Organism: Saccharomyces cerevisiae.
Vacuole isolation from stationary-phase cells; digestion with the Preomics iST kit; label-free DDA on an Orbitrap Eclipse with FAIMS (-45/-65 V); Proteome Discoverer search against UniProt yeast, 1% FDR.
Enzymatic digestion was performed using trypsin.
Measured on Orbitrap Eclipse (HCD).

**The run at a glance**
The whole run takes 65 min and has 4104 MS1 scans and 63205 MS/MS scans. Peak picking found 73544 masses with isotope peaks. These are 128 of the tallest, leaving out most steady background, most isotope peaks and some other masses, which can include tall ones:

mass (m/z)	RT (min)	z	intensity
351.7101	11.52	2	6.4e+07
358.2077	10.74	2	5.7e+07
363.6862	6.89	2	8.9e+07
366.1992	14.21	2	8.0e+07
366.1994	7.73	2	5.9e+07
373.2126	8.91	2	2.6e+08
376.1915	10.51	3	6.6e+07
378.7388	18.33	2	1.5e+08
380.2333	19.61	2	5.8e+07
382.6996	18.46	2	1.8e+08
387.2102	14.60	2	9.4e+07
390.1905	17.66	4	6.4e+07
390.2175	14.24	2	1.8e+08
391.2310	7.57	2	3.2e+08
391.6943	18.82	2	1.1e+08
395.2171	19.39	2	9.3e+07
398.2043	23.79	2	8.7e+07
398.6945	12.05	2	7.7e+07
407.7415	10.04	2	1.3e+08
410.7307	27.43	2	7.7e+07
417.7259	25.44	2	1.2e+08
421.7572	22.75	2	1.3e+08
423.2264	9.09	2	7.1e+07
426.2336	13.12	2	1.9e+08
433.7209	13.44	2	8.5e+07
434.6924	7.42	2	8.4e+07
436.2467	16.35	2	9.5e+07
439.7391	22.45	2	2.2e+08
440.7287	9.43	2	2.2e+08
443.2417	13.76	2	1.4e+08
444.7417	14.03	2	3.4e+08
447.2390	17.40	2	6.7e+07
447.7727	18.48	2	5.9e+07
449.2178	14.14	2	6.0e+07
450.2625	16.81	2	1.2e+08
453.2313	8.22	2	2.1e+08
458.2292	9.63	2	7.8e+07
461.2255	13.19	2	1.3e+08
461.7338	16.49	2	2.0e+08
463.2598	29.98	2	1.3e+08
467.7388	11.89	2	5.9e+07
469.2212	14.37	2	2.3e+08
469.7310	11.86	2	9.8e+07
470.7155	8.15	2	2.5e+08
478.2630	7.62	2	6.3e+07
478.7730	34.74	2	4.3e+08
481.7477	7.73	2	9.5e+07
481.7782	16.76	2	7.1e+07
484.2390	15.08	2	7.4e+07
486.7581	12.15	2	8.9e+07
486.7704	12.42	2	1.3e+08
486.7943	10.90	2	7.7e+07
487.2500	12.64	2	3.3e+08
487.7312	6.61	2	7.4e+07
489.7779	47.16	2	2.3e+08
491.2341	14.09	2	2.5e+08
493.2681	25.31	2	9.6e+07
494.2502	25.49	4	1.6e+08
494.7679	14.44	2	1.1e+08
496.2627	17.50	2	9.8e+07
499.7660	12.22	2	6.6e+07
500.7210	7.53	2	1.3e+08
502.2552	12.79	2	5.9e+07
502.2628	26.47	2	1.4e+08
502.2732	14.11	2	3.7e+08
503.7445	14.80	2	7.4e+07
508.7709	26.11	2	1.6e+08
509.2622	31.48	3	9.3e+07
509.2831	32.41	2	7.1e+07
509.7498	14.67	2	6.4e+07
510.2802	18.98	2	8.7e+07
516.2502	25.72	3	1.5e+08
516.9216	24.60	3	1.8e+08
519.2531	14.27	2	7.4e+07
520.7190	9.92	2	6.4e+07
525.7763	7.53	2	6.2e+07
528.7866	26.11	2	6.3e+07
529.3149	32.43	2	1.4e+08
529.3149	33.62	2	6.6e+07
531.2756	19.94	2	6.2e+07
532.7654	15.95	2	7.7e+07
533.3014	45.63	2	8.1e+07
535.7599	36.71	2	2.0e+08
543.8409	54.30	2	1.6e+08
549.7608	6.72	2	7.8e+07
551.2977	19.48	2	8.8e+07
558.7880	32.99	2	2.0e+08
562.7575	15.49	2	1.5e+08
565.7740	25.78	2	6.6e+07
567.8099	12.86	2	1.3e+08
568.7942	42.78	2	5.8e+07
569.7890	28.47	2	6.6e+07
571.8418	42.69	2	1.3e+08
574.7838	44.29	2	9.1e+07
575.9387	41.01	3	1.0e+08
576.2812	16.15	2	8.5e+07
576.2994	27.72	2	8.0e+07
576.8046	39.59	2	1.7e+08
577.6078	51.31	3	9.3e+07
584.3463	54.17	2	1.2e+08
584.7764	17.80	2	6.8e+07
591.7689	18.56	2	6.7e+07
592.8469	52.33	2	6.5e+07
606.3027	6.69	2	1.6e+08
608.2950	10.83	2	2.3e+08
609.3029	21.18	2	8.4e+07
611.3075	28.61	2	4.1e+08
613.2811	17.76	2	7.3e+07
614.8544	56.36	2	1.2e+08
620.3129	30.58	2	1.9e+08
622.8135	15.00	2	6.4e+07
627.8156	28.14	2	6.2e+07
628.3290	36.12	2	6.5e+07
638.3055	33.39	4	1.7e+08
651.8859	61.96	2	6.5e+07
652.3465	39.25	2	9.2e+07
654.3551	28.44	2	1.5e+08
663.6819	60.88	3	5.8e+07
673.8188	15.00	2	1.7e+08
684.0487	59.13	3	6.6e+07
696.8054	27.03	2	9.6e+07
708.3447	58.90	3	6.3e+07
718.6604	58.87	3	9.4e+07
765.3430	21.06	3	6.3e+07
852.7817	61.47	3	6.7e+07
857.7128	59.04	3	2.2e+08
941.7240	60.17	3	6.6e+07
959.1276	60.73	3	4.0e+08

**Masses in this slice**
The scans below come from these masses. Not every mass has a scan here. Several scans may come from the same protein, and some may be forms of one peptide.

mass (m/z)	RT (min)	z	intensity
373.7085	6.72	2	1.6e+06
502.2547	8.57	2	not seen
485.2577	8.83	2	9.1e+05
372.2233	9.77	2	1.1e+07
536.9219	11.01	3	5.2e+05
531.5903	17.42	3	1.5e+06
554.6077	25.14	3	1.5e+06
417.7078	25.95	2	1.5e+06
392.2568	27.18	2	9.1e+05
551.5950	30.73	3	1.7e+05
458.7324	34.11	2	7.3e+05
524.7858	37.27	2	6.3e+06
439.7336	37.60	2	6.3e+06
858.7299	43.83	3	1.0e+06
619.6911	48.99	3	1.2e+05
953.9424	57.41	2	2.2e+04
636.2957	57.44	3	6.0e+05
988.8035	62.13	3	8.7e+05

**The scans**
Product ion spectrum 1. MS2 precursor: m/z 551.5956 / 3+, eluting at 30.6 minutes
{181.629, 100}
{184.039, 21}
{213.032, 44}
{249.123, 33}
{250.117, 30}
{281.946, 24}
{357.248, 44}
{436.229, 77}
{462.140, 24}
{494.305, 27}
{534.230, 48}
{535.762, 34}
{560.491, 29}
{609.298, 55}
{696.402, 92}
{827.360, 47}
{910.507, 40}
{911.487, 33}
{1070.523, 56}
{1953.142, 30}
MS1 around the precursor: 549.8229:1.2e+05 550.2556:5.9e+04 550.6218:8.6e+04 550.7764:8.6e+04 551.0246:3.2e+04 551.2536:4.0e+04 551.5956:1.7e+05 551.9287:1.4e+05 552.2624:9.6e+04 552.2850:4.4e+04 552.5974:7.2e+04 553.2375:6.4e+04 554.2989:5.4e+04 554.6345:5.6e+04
Top hit: ASNYFC[+57.0215]DVTTHPIK, 0.90
From: VPS10 homolog 1 (VTH1, P40438) (or a close relative)
Matched peaks:
* 357.25 = y_3
* 494.31 = y_4
* 535.76 = y_9^2
* 609.30 = y_10^2
* 696.40 = y_6
* 1070.52 = y_9

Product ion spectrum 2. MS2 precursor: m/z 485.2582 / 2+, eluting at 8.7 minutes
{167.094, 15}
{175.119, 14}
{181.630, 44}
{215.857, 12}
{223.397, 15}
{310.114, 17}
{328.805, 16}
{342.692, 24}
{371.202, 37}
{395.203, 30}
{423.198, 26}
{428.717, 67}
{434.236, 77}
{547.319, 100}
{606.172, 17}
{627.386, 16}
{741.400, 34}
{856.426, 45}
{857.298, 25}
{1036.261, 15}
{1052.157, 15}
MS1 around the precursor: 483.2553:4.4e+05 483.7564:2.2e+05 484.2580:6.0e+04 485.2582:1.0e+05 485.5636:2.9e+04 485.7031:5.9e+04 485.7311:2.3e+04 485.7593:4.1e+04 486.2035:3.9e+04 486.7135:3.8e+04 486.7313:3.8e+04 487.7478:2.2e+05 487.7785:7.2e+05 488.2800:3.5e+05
Top hit: IDGHISTAR, 0.99
From: VPS10 homolog 1 (VTH1, P40438) (or a close relative)
Matched peaks:
* 175.12 = y_1
* 310.11 = internal-DGH
* 342.69 = y_6^2
* 371.20 = y_7^2
* 395.20 = a_4
* 423.20 = b_4
* 428.72 = y_8^2
* 434.24 = y_4
* 547.32 = y_5
* 741.40 = y_7
* 856.43 = y_8

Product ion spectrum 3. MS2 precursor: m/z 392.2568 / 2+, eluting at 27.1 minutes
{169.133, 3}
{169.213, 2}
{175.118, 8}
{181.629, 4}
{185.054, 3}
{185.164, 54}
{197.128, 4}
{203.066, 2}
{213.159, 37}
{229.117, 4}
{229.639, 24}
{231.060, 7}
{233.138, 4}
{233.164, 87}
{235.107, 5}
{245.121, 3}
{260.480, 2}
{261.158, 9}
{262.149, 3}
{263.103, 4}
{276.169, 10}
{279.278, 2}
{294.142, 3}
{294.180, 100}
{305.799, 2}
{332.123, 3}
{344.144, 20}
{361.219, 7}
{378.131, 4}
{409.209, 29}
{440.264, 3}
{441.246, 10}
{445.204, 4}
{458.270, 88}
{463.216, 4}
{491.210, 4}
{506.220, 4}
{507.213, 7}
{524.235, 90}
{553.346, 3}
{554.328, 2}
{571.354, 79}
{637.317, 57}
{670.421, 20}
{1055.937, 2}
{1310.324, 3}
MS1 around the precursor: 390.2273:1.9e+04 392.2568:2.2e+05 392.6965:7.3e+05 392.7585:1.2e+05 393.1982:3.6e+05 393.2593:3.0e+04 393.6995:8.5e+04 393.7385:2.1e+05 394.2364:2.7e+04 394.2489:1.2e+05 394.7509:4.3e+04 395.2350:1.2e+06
Top hit: IVLPVSR, 0.99
From: VPS10 homolog 1 (VTH1, P40438) (or a close relative)
Matched peaks:
* 169.13 = internal-PV-28
* 175.12 = y_1
* 185.16 = a_2
* 197.13 = internal-PV
* 213.16 = b_2
* 229.64 = y_4^2
* 245.12 = y_2-17
* 262.15 = y_2
* 361.22 = y_3
* 440.26 = y_4-18
* 441.25 = y_4-17
* 458.27 = y_4
* 553.35 = y_5-18
* 554.33 = y_5-17
* 571.35 = y_5
* 670.42 = y_6

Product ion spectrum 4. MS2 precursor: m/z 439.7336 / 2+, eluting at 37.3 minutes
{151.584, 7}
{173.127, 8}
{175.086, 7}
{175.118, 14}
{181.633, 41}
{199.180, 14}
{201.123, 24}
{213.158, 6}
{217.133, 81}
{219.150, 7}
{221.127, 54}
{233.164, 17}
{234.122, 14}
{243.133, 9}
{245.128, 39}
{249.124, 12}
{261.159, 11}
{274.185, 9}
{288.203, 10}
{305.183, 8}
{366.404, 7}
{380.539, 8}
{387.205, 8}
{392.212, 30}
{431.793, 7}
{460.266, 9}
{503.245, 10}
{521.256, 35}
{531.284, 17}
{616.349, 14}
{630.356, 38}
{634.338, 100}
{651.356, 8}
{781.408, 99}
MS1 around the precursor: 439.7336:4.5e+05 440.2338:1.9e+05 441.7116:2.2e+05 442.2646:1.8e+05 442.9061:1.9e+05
Top hit: PFIESSAK, 0.99
From: Ras-related protein SEC4 (SEC4, P07560)
Matched peaks:
* 201.12 = y_2-17
* 217.13 = a_2
* 233.16 = internal-FI-28
* 243.13 = internal-IE
* 245.13 = b_2
* 261.16 = internal-FI
* 305.18 = y_3
* 392.21 = y_4
* 503.25 = y_5-18
* 521.26 = y_5
* 634.34 = y_6
* 781.41 = y_7

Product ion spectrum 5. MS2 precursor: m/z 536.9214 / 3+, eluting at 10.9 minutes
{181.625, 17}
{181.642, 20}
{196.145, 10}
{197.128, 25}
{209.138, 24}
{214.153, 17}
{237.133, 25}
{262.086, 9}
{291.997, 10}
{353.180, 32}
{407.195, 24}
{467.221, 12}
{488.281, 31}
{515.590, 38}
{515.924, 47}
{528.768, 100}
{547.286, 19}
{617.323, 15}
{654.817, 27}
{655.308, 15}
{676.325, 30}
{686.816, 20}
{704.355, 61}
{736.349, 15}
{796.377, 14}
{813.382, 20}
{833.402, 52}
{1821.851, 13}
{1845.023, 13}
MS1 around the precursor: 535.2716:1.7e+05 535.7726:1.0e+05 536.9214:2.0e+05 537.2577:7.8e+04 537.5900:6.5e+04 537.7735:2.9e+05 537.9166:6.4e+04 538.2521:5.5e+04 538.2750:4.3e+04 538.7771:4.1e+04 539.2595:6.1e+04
Top hit: HVNM[+15.9949]GQIHEDSIGR, 0.90
From: VPS10 homolog 1 (VTH1, P40438) (or a close relative)
Matched peaks:
* 209.14 = a_2
* 237.13 = b_2
* 407.20 = y_7^2
* 467.22 = b_8^2
* 515.59 = parent-64^3
* 515.92 = parent-64^3 isotope
* 547.29 = y_5
* 654.82 = y_12-64^2
* 676.33 = y_6
* 686.82 = y_12^2
* 736.35 = y_13^2
* 796.38 = b_7
* 813.38 = y_7
Likely interfering peptide: QIESEGGNLK (2+), giving y_5 488.28, y_6 617.32, y_7 704.36, y_8 833.40

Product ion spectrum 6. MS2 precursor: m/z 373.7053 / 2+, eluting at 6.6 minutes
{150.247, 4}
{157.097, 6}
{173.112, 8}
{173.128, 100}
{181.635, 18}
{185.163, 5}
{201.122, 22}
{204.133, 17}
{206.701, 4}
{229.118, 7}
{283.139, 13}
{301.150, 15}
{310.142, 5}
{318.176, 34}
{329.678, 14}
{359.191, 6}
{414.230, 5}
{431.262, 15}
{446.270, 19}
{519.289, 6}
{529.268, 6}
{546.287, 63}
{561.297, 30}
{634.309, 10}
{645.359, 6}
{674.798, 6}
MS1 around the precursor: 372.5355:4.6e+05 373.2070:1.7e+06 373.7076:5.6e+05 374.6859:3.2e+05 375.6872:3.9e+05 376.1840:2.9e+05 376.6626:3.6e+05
Top hit: TVDINGK, 0.99
From: Ras-related protein SEC4 (SEC4, P07560) (or a close relative)
Matched peaks:
* 173.13 = a_2
* 201.12 = b_2
* 204.13 = y_2
* 229.12 = internal-DI
* 301.15 = y_3-17
* 318.18 = y_3
* 414.23 = y_4-17
* 431.26 = y_4
* 529.27 = y_5-17
* 546.29 = y_5
* 645.36 = y_6

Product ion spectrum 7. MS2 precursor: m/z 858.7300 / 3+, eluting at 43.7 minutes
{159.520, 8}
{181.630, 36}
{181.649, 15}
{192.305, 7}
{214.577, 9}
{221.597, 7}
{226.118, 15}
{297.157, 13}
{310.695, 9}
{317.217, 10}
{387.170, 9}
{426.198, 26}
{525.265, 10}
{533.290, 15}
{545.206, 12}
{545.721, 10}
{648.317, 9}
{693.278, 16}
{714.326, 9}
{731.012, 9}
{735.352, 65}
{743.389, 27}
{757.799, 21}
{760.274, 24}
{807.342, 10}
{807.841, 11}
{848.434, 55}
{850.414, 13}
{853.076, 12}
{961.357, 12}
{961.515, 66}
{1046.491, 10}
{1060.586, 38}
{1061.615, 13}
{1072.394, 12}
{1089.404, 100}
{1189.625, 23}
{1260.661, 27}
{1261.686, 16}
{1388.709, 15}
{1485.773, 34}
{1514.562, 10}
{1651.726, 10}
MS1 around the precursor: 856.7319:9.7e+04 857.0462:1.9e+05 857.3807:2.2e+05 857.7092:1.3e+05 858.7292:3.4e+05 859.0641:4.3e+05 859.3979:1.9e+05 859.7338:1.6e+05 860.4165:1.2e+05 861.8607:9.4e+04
Top hit: ERDDEDSNQPGAAEVLISDSEGLK, 0.99
From: VPS10 homolog 1 (VTH1, P40438) (or a close relative)
Matched peaks:
* 226.12 = internal-QP
* 297.16 = internal-PGAA
* 317.22 = y_3
* 426.20 = internal-PGAAE
* 525.27 = internal-PGAAEV
* 533.29 = y_5
* 545.21 = b_9^2
* 648.32 = y_6
* 693.28 = b_13^2
* 735.35 = y_7
* 743.39 = y_15^2
* 757.80 = b_14^2
* 760.27 = b_6
* 848.43 = y_8
* 961.52 = y_9
* 1060.59 = y_10
* 1089.40 = b_9
* 1189.63 = y_11
* 1260.66 = y_12
* 1388.71 = y_14
* 1485.77 = y_15

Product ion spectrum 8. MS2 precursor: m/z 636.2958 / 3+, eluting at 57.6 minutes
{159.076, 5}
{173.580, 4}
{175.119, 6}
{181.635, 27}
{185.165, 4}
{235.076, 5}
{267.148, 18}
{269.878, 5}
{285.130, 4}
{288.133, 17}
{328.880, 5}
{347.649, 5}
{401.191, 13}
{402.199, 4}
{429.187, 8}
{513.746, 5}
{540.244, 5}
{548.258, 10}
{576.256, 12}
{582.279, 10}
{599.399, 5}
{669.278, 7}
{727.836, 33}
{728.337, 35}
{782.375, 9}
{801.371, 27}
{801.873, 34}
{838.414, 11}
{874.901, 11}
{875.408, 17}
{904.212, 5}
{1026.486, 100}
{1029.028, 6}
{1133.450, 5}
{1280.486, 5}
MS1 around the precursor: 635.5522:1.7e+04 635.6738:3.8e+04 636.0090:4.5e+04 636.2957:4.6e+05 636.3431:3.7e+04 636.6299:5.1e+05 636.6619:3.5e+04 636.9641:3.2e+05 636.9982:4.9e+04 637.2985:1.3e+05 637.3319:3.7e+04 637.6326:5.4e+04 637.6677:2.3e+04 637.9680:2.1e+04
Top hit: GTFFGSFHPFIEYSDR, 0.99
From: VPS10 homolog 1 (VTH1, P40438) (or a close relative)
Matched peaks:
* 159.08 = b_2
* 175.12 = y_1
* 288.13 = b_3-18
* 429.19 = internal-GSFH
* 513.75 = y_8^2
* 540.24 = y_4
* 582.28 = y_9^2
* 669.28 = y_5
* 727.84 = y_12^2
* 728.34 = y_12^2 isotope
* 801.37 = y_13^2
* 801.87 = y_13^2 isotope
* 874.90 = y_14^2
* 875.41 = y_14^2 isotope
* 1026.49 = y_8

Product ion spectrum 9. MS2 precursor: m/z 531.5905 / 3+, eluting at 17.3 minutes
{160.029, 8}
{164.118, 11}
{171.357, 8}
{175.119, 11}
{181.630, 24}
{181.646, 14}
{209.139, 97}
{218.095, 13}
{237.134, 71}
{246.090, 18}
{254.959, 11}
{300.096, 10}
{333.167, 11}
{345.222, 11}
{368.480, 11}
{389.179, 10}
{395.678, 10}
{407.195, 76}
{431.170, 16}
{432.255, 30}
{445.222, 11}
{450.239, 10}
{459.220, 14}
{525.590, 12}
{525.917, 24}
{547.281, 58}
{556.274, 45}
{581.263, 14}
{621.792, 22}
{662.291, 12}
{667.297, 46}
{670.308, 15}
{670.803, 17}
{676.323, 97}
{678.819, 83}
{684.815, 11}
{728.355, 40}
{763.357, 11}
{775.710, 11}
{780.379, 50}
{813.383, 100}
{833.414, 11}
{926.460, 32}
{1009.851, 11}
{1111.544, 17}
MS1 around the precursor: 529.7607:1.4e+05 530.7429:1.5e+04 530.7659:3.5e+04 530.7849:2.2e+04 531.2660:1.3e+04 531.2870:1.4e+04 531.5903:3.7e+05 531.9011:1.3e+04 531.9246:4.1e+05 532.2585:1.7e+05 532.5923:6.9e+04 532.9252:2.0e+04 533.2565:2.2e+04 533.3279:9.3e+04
Compared with scan 5, this peptide measures about 15.99 Da lighter. Shared peaks include that scan's b_2, y_5, y_6, y_7 and y_7^2. Moved by the same mass, divided by the ion's charge: that scan's b_7 to 780.38, b_8^2 to 459.22, y_12^2 to 678.82, y_13^2 to 728.36.
Top hit: HVNMGQIHEDSIGR, 0.99
From: VPS10 homolog 1 (VTH1, P40438) (or a close relative)
Matched peaks:
* 175.12 = y_1
* 209.14 = a_2
* 218.10 = internal-NM-28
* 237.13 = b_2
* 246.09 = internal-NM
* 333.17 = b_3-18
* 345.22 = y_3
* 407.20 = y_7^2
* 431.17 = internal-NMGQ
* 432.26 = y_4
* 459.22 = b_8^2
* 525.59 = parent-18^3
* 525.92 = parent-17^3
* 547.28 = y_5
* 556.27 = y_10^2
* 581.26 = b_10^2
* 621.79 = y_11^2
* 667.30 = b_6
* 670.31 = y_12-17^2
* 676.32 = y_6
* 678.82 = y_12^2
* 728.36 = y_13^2
* 763.36 = b_7-17
* 780.38 = b_7
* 813.38 = y_7
* 926.46 = y_8
* 1111.54 = y_10

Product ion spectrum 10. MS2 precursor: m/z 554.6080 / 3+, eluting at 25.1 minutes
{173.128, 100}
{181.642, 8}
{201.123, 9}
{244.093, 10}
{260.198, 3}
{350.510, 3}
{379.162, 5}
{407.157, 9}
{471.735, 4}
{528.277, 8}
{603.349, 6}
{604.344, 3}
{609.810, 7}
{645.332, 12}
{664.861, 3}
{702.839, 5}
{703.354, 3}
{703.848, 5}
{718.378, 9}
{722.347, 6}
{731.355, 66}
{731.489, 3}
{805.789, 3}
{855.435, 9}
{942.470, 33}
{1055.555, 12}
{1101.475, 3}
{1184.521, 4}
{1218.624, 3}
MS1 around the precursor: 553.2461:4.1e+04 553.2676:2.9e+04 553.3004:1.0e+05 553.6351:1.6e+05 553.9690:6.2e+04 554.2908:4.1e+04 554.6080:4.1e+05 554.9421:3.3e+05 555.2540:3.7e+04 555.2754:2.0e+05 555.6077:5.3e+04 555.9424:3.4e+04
Top hit: SIGDAYISHDGGQTIK, 0.99
From: VPS10 homolog 1 (VTH1, P40438) (or a close relative)
Matched peaks:
* 173.13 = a_2
* 201.12 = b_2
* 244.09 = internal-GDA
* 260.20 = y_2
* 407.16 = internal-GDAY
* 471.74 = y_9^2
* 528.28 = y_10^2
* 603.35 = y_6
* 609.81 = y_11^2
* 645.33 = y_12^2
* 702.84 = y_13^2
* 718.38 = y_7
* 722.35 = y_14-18^2
* 731.36 = y_14^2
* 855.44 = y_8
* 942.47 = y_9
* 1055.56 = y_10
* 1218.62 = y_11

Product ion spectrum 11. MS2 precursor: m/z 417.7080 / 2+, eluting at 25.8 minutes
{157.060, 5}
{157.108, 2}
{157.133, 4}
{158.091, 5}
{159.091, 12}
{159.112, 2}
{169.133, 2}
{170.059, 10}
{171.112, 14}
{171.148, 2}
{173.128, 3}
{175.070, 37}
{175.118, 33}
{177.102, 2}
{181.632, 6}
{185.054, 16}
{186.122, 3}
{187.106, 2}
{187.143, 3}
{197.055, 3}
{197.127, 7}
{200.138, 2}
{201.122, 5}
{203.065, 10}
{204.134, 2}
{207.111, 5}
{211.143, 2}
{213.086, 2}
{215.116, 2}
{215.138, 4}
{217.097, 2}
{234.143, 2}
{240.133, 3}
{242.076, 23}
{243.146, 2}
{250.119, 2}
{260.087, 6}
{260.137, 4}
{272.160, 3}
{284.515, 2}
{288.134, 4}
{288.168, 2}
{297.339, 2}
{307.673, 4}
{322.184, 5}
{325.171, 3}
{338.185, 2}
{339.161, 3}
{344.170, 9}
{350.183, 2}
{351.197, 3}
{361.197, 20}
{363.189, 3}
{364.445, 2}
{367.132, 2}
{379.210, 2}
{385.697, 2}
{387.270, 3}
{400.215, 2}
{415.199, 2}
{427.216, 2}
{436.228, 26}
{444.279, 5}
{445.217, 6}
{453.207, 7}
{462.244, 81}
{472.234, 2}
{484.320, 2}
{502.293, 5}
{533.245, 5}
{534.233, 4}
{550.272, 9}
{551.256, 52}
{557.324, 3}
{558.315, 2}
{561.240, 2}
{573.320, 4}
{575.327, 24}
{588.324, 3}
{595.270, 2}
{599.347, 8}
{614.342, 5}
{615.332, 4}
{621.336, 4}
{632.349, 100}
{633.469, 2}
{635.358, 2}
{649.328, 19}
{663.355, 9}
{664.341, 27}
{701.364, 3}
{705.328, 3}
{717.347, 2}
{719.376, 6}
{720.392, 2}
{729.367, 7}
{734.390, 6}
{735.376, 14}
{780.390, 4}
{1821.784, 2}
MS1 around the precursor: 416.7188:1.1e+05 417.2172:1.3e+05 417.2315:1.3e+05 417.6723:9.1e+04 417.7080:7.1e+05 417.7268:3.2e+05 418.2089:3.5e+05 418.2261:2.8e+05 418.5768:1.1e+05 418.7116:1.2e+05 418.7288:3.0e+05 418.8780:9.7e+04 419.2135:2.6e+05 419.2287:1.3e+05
Top hit: DSGLTWR, 0.99
From: VPS10 homolog 1 (VTH1, P40438) (or a close relative)
Matched peaks:
* 157.11 = y_1-18
* 158.09 = y_1-17
* 159.09 = imm(W)
* 171.11 = internal-GL
* 175.07 = a_2
* 175.12 = y_1
* 185.05 = b_2-18
* 187.14 = internal-LT-28
* 197.13 = internal-LT-18
* 203.07 = b_2
* 215.14 = internal-LT
* 242.08 = b_3-18
* 260.09 = b_3
* 260.14 = internal-TW-28
* 272.16 = internal-GLT
* 288.13 = internal-TW
* 288.17 = y_4^2
* 307.67 = y_5-18^2
* 344.17 = y_2-17
* 361.20 = y_2
* 445.22 = y_3-17
* 462.24 = y_3
* 575.33 = y_4
* 614.34 = y_5-18
* 632.35 = y_5
* 701.36 = y_6-18
* 719.38 = y_6

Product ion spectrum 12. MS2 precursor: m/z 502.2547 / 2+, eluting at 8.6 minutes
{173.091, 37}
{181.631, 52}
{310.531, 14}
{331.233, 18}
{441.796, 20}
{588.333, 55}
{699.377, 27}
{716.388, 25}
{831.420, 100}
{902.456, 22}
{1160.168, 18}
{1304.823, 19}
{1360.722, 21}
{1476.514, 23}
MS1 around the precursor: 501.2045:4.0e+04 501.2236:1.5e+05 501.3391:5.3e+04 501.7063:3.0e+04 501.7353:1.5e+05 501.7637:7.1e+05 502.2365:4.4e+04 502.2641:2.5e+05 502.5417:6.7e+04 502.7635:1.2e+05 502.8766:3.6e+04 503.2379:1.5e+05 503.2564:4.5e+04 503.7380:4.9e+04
Top hit: TADQGEALAK, 0.99
From: Ras-related protein SEC4 (SEC4, P07560)
Matched peaks:
* 173.09 = b_2
* 331.23 = y_3
* 588.33 = y_6
* 716.39 = y_7
* 831.42 = y_8
* 902.46 = y_9

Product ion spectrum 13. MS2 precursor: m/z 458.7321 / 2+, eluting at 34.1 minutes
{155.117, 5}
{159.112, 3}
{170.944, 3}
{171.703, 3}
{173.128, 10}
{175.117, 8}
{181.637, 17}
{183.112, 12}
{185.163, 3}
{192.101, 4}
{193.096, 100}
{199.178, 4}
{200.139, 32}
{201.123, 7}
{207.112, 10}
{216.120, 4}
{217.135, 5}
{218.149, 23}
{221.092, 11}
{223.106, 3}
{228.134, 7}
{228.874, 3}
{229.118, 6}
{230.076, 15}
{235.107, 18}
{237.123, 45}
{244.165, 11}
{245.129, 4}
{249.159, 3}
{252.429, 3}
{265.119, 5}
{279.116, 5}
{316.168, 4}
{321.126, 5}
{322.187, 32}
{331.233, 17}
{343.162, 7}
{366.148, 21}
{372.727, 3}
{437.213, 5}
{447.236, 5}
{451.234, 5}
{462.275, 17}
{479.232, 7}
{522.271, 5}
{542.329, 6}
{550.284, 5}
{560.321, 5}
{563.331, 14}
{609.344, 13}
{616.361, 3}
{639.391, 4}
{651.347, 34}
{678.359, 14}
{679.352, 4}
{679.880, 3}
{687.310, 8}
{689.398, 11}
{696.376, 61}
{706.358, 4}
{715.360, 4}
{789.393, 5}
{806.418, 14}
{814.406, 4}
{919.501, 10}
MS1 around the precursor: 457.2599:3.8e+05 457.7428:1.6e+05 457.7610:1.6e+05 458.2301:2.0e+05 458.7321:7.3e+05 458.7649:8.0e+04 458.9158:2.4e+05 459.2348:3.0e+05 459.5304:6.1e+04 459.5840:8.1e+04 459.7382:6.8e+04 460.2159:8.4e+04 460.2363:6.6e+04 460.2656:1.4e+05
Top hit: GYSFMIAK, 0.99
From: VPS10 homolog 1 (VTH1, P40438) (or a close relative)
Matched peaks:
* 193.10 = a_2
* 200.14 = y_2-18
* 201.12 = y_2-17
* 218.15 = y_2
* 221.09 = b_2
* 316.17 = internal-MIA
* 331.23 = y_3
* 366.15 = internal-SFM
* 462.28 = y_4
* 479.23 = internal-SFMI
* 609.34 = y_5
* 678.36 = y_6-18
* 679.35 = y_6-17
* 696.38 = y_6
Likely interfering peptide: LDNLLQDYRPK (3+), giving b_2 229.12, y_2 244.17, b_3 343.16, y_4 563.33, y_6 806.42, y_7 919.50

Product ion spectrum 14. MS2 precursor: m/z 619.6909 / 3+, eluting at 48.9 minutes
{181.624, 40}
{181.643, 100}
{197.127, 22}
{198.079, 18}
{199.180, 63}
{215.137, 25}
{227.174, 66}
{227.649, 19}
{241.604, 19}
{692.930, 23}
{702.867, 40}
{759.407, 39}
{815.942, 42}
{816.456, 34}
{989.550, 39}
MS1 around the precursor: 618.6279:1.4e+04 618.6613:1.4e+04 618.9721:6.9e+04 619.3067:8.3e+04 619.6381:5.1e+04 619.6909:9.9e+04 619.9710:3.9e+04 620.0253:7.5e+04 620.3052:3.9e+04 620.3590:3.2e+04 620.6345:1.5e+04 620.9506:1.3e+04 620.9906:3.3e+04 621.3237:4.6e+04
Top hit: ILLIGDSGVGK[+57.0215]SC[+57.0215]LLVR, 0.35; else another sequence or form, 0.65
From: Ras-related protein SEC4 (SEC4, P07560), if the peptide is right
Matched peaks:
* 199.18 = a_2
* 227.17 = b_2
* 702.87 = y_13^2
* 759.41 = y_14^2
* 815.94 = y_15^2
* 989.55 = y_8

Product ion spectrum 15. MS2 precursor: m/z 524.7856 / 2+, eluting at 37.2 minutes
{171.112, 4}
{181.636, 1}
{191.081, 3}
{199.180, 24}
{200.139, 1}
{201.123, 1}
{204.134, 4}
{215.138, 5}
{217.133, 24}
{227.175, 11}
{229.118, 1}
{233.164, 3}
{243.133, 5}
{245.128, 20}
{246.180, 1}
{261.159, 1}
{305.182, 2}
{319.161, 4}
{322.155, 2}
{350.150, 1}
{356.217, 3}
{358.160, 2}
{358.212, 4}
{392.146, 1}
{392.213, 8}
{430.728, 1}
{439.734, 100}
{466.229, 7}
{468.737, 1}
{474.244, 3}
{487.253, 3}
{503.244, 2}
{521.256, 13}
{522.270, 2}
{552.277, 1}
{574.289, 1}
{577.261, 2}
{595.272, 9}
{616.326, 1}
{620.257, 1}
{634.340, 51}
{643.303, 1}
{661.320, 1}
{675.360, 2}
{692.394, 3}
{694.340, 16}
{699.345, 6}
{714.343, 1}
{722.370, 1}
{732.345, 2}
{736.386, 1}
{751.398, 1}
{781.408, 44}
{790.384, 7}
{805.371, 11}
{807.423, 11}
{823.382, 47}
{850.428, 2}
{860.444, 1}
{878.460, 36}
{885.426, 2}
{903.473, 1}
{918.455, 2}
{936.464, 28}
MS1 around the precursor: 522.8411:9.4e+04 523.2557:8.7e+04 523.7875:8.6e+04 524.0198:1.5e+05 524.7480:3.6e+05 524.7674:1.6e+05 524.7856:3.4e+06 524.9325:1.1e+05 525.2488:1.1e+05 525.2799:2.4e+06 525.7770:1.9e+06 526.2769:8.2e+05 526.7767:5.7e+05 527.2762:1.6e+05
Relative to scan 4, the neutral mass is about 170.10 Da heavier. Recurring here: scan 4's y_3, y_4, y_5, y_6 and y_7.
Top hit: GIPFIESSAK, 0.99
From: Ras-related protein SEC4 (SEC4, P07560)
Matched peaks:
* 171.11 = b_2
* 200.14 = y_2-18
* 201.12 = y_2-17
* 215.14 = internal-IE-28
* 217.13 = internal-PF-28
* 233.16 = internal-FI-28
* 243.13 = internal-IE
* 245.13 = internal-PF
* 261.16 = internal-FI
* 305.18 = y_3
* 358.21 = internal-IPF
* 392.21 = y_4
* 430.73 = y_8-18^2
* 439.73 = y_8^2
* 487.25 = internal-PFIE
* 503.24 = y_5-18
* 521.26 = y_5
* 574.29 = internal-PFIES
* 616.33 = y_6-18
* 634.34 = y_6
* 661.32 = internal-PFIESS
* 781.41 = y_7
* 860.44 = y_8-18
* 878.46 = y_8

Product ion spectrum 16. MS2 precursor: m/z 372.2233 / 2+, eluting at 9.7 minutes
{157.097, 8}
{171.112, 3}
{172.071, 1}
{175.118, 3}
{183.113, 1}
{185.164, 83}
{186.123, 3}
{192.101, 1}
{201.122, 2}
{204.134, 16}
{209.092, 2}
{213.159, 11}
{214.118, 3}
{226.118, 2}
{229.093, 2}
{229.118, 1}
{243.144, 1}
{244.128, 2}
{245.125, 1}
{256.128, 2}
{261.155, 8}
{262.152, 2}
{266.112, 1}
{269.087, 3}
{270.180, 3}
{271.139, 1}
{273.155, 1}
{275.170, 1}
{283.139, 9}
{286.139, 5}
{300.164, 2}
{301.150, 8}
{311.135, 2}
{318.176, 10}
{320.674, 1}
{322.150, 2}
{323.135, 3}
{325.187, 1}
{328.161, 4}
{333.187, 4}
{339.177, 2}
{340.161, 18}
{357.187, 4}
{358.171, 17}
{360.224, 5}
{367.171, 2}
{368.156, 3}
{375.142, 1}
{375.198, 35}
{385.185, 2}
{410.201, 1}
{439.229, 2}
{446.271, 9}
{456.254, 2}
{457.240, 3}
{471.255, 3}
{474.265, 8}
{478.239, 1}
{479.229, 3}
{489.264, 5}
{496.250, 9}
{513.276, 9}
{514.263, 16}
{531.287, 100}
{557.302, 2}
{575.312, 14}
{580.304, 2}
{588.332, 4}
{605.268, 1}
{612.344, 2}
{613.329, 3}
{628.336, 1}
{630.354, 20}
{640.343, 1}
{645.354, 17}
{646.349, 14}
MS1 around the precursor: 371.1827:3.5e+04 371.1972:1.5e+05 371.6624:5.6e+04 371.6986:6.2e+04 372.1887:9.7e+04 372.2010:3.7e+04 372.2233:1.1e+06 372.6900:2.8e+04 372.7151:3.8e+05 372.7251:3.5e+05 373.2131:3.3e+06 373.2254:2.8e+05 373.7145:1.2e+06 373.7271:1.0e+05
Top hit: LVGVGNGK, 0.99
From: Ras-related protein SEC4 (SEC4, P07560)
Matched peaks:
* 157.10 = internal-VG
* 172.07 = internal-GN
* 185.16 = a_2
* 186.12 = y_2-18
* 204.13 = y_2
* 213.16 = b_2
* 214.12 = internal-GVG
* 229.09 = internal-GNG
* 270.18 = b_3
* 271.14 = internal-VGN
* 300.16 = y_3-18
* 301.15 = y_3-17
* 318.18 = y_3
* 328.16 = internal-GVGN
* 357.19 = y_4-18
* 358.17 = y_4-17
* 375.20 = y_4
* 457.24 = y_5-17
* 474.27 = y_5
* 514.26 = y_6-17
* 531.29 = y_6
* 580.30 = b_7-17
* 613.33 = y_7-17
* 630.35 = y_7
Likely interfering peptide: VAELASR (2+), giving b_2 171.11, y_1 175.12, y_2 262.15, y_3 333.19, y_4 446.27, y_5 575.31, y_6 646.35

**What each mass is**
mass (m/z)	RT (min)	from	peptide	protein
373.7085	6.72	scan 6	TVDINGK	SEC4 (or a close relative)
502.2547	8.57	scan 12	TADQGEALAK	SEC4
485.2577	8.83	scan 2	IDGHISTAR	VTH1 (or a close relative)
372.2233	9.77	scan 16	LVGVGNGK	SEC4
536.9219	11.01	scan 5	HVNM[+15.9949]GQIHEDSIGR	VTH1 (or a close relative)
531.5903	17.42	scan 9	HVNMGQIHEDSIGR	VTH1 (or a close relative)
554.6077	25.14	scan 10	SIGDAYISHDGGQTIK	VTH1 (or a close relative)
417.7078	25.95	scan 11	DSGLTWR	VTH1 (or a close relative)
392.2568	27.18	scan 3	IVLPVSR	VTH1 (or a close relative)
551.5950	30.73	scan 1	ASNYFC[+57.0215]DVTTHPIK	VTH1 (or a close relative)
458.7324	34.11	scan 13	GYSFMIAK	VTH1 (or a close relative)
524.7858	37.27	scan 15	GIPFIESSAK	SEC4
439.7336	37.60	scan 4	PFIESSAK	SEC4
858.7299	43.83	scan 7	ERDDEDSNQPGAAEVLISDSEGLK	VTH1 (or a close relative)
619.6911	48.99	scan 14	ILLIGDSGVGK[+57.0215]SC[+57.0215]LLVR (only a guess)	SEC4, if the peptide is right
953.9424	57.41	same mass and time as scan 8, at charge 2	GTFFGSFHPFIEYSDR	VTH1 (or a close relative)
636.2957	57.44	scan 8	GTFFGSFHPFIEYSDR	VTH1 (or a close relative)
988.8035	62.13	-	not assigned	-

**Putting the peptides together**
- Scans 1, 2, 3, 5, 7, 8, 9, 10, 11 and 13: 9 peptides of VPS10 homolog 1 (VTH1, P40438). These scans cover residues 121-134, 178-186, 295-339, 364-379, 469-475, 735-750 and 788-795 of its 1549 residues. Each could also come from a close relative.
- Scans 4, 6, 12, 15 and 16: 5 peptides of Ras-related protein SEC4 (SEC4, P07560). These scans cover residues 61-67, 143-152, 155-164 and 189-196 of its 215 residues. 1 of the peptides could also come from a close relative. Scan 14 may belong here too.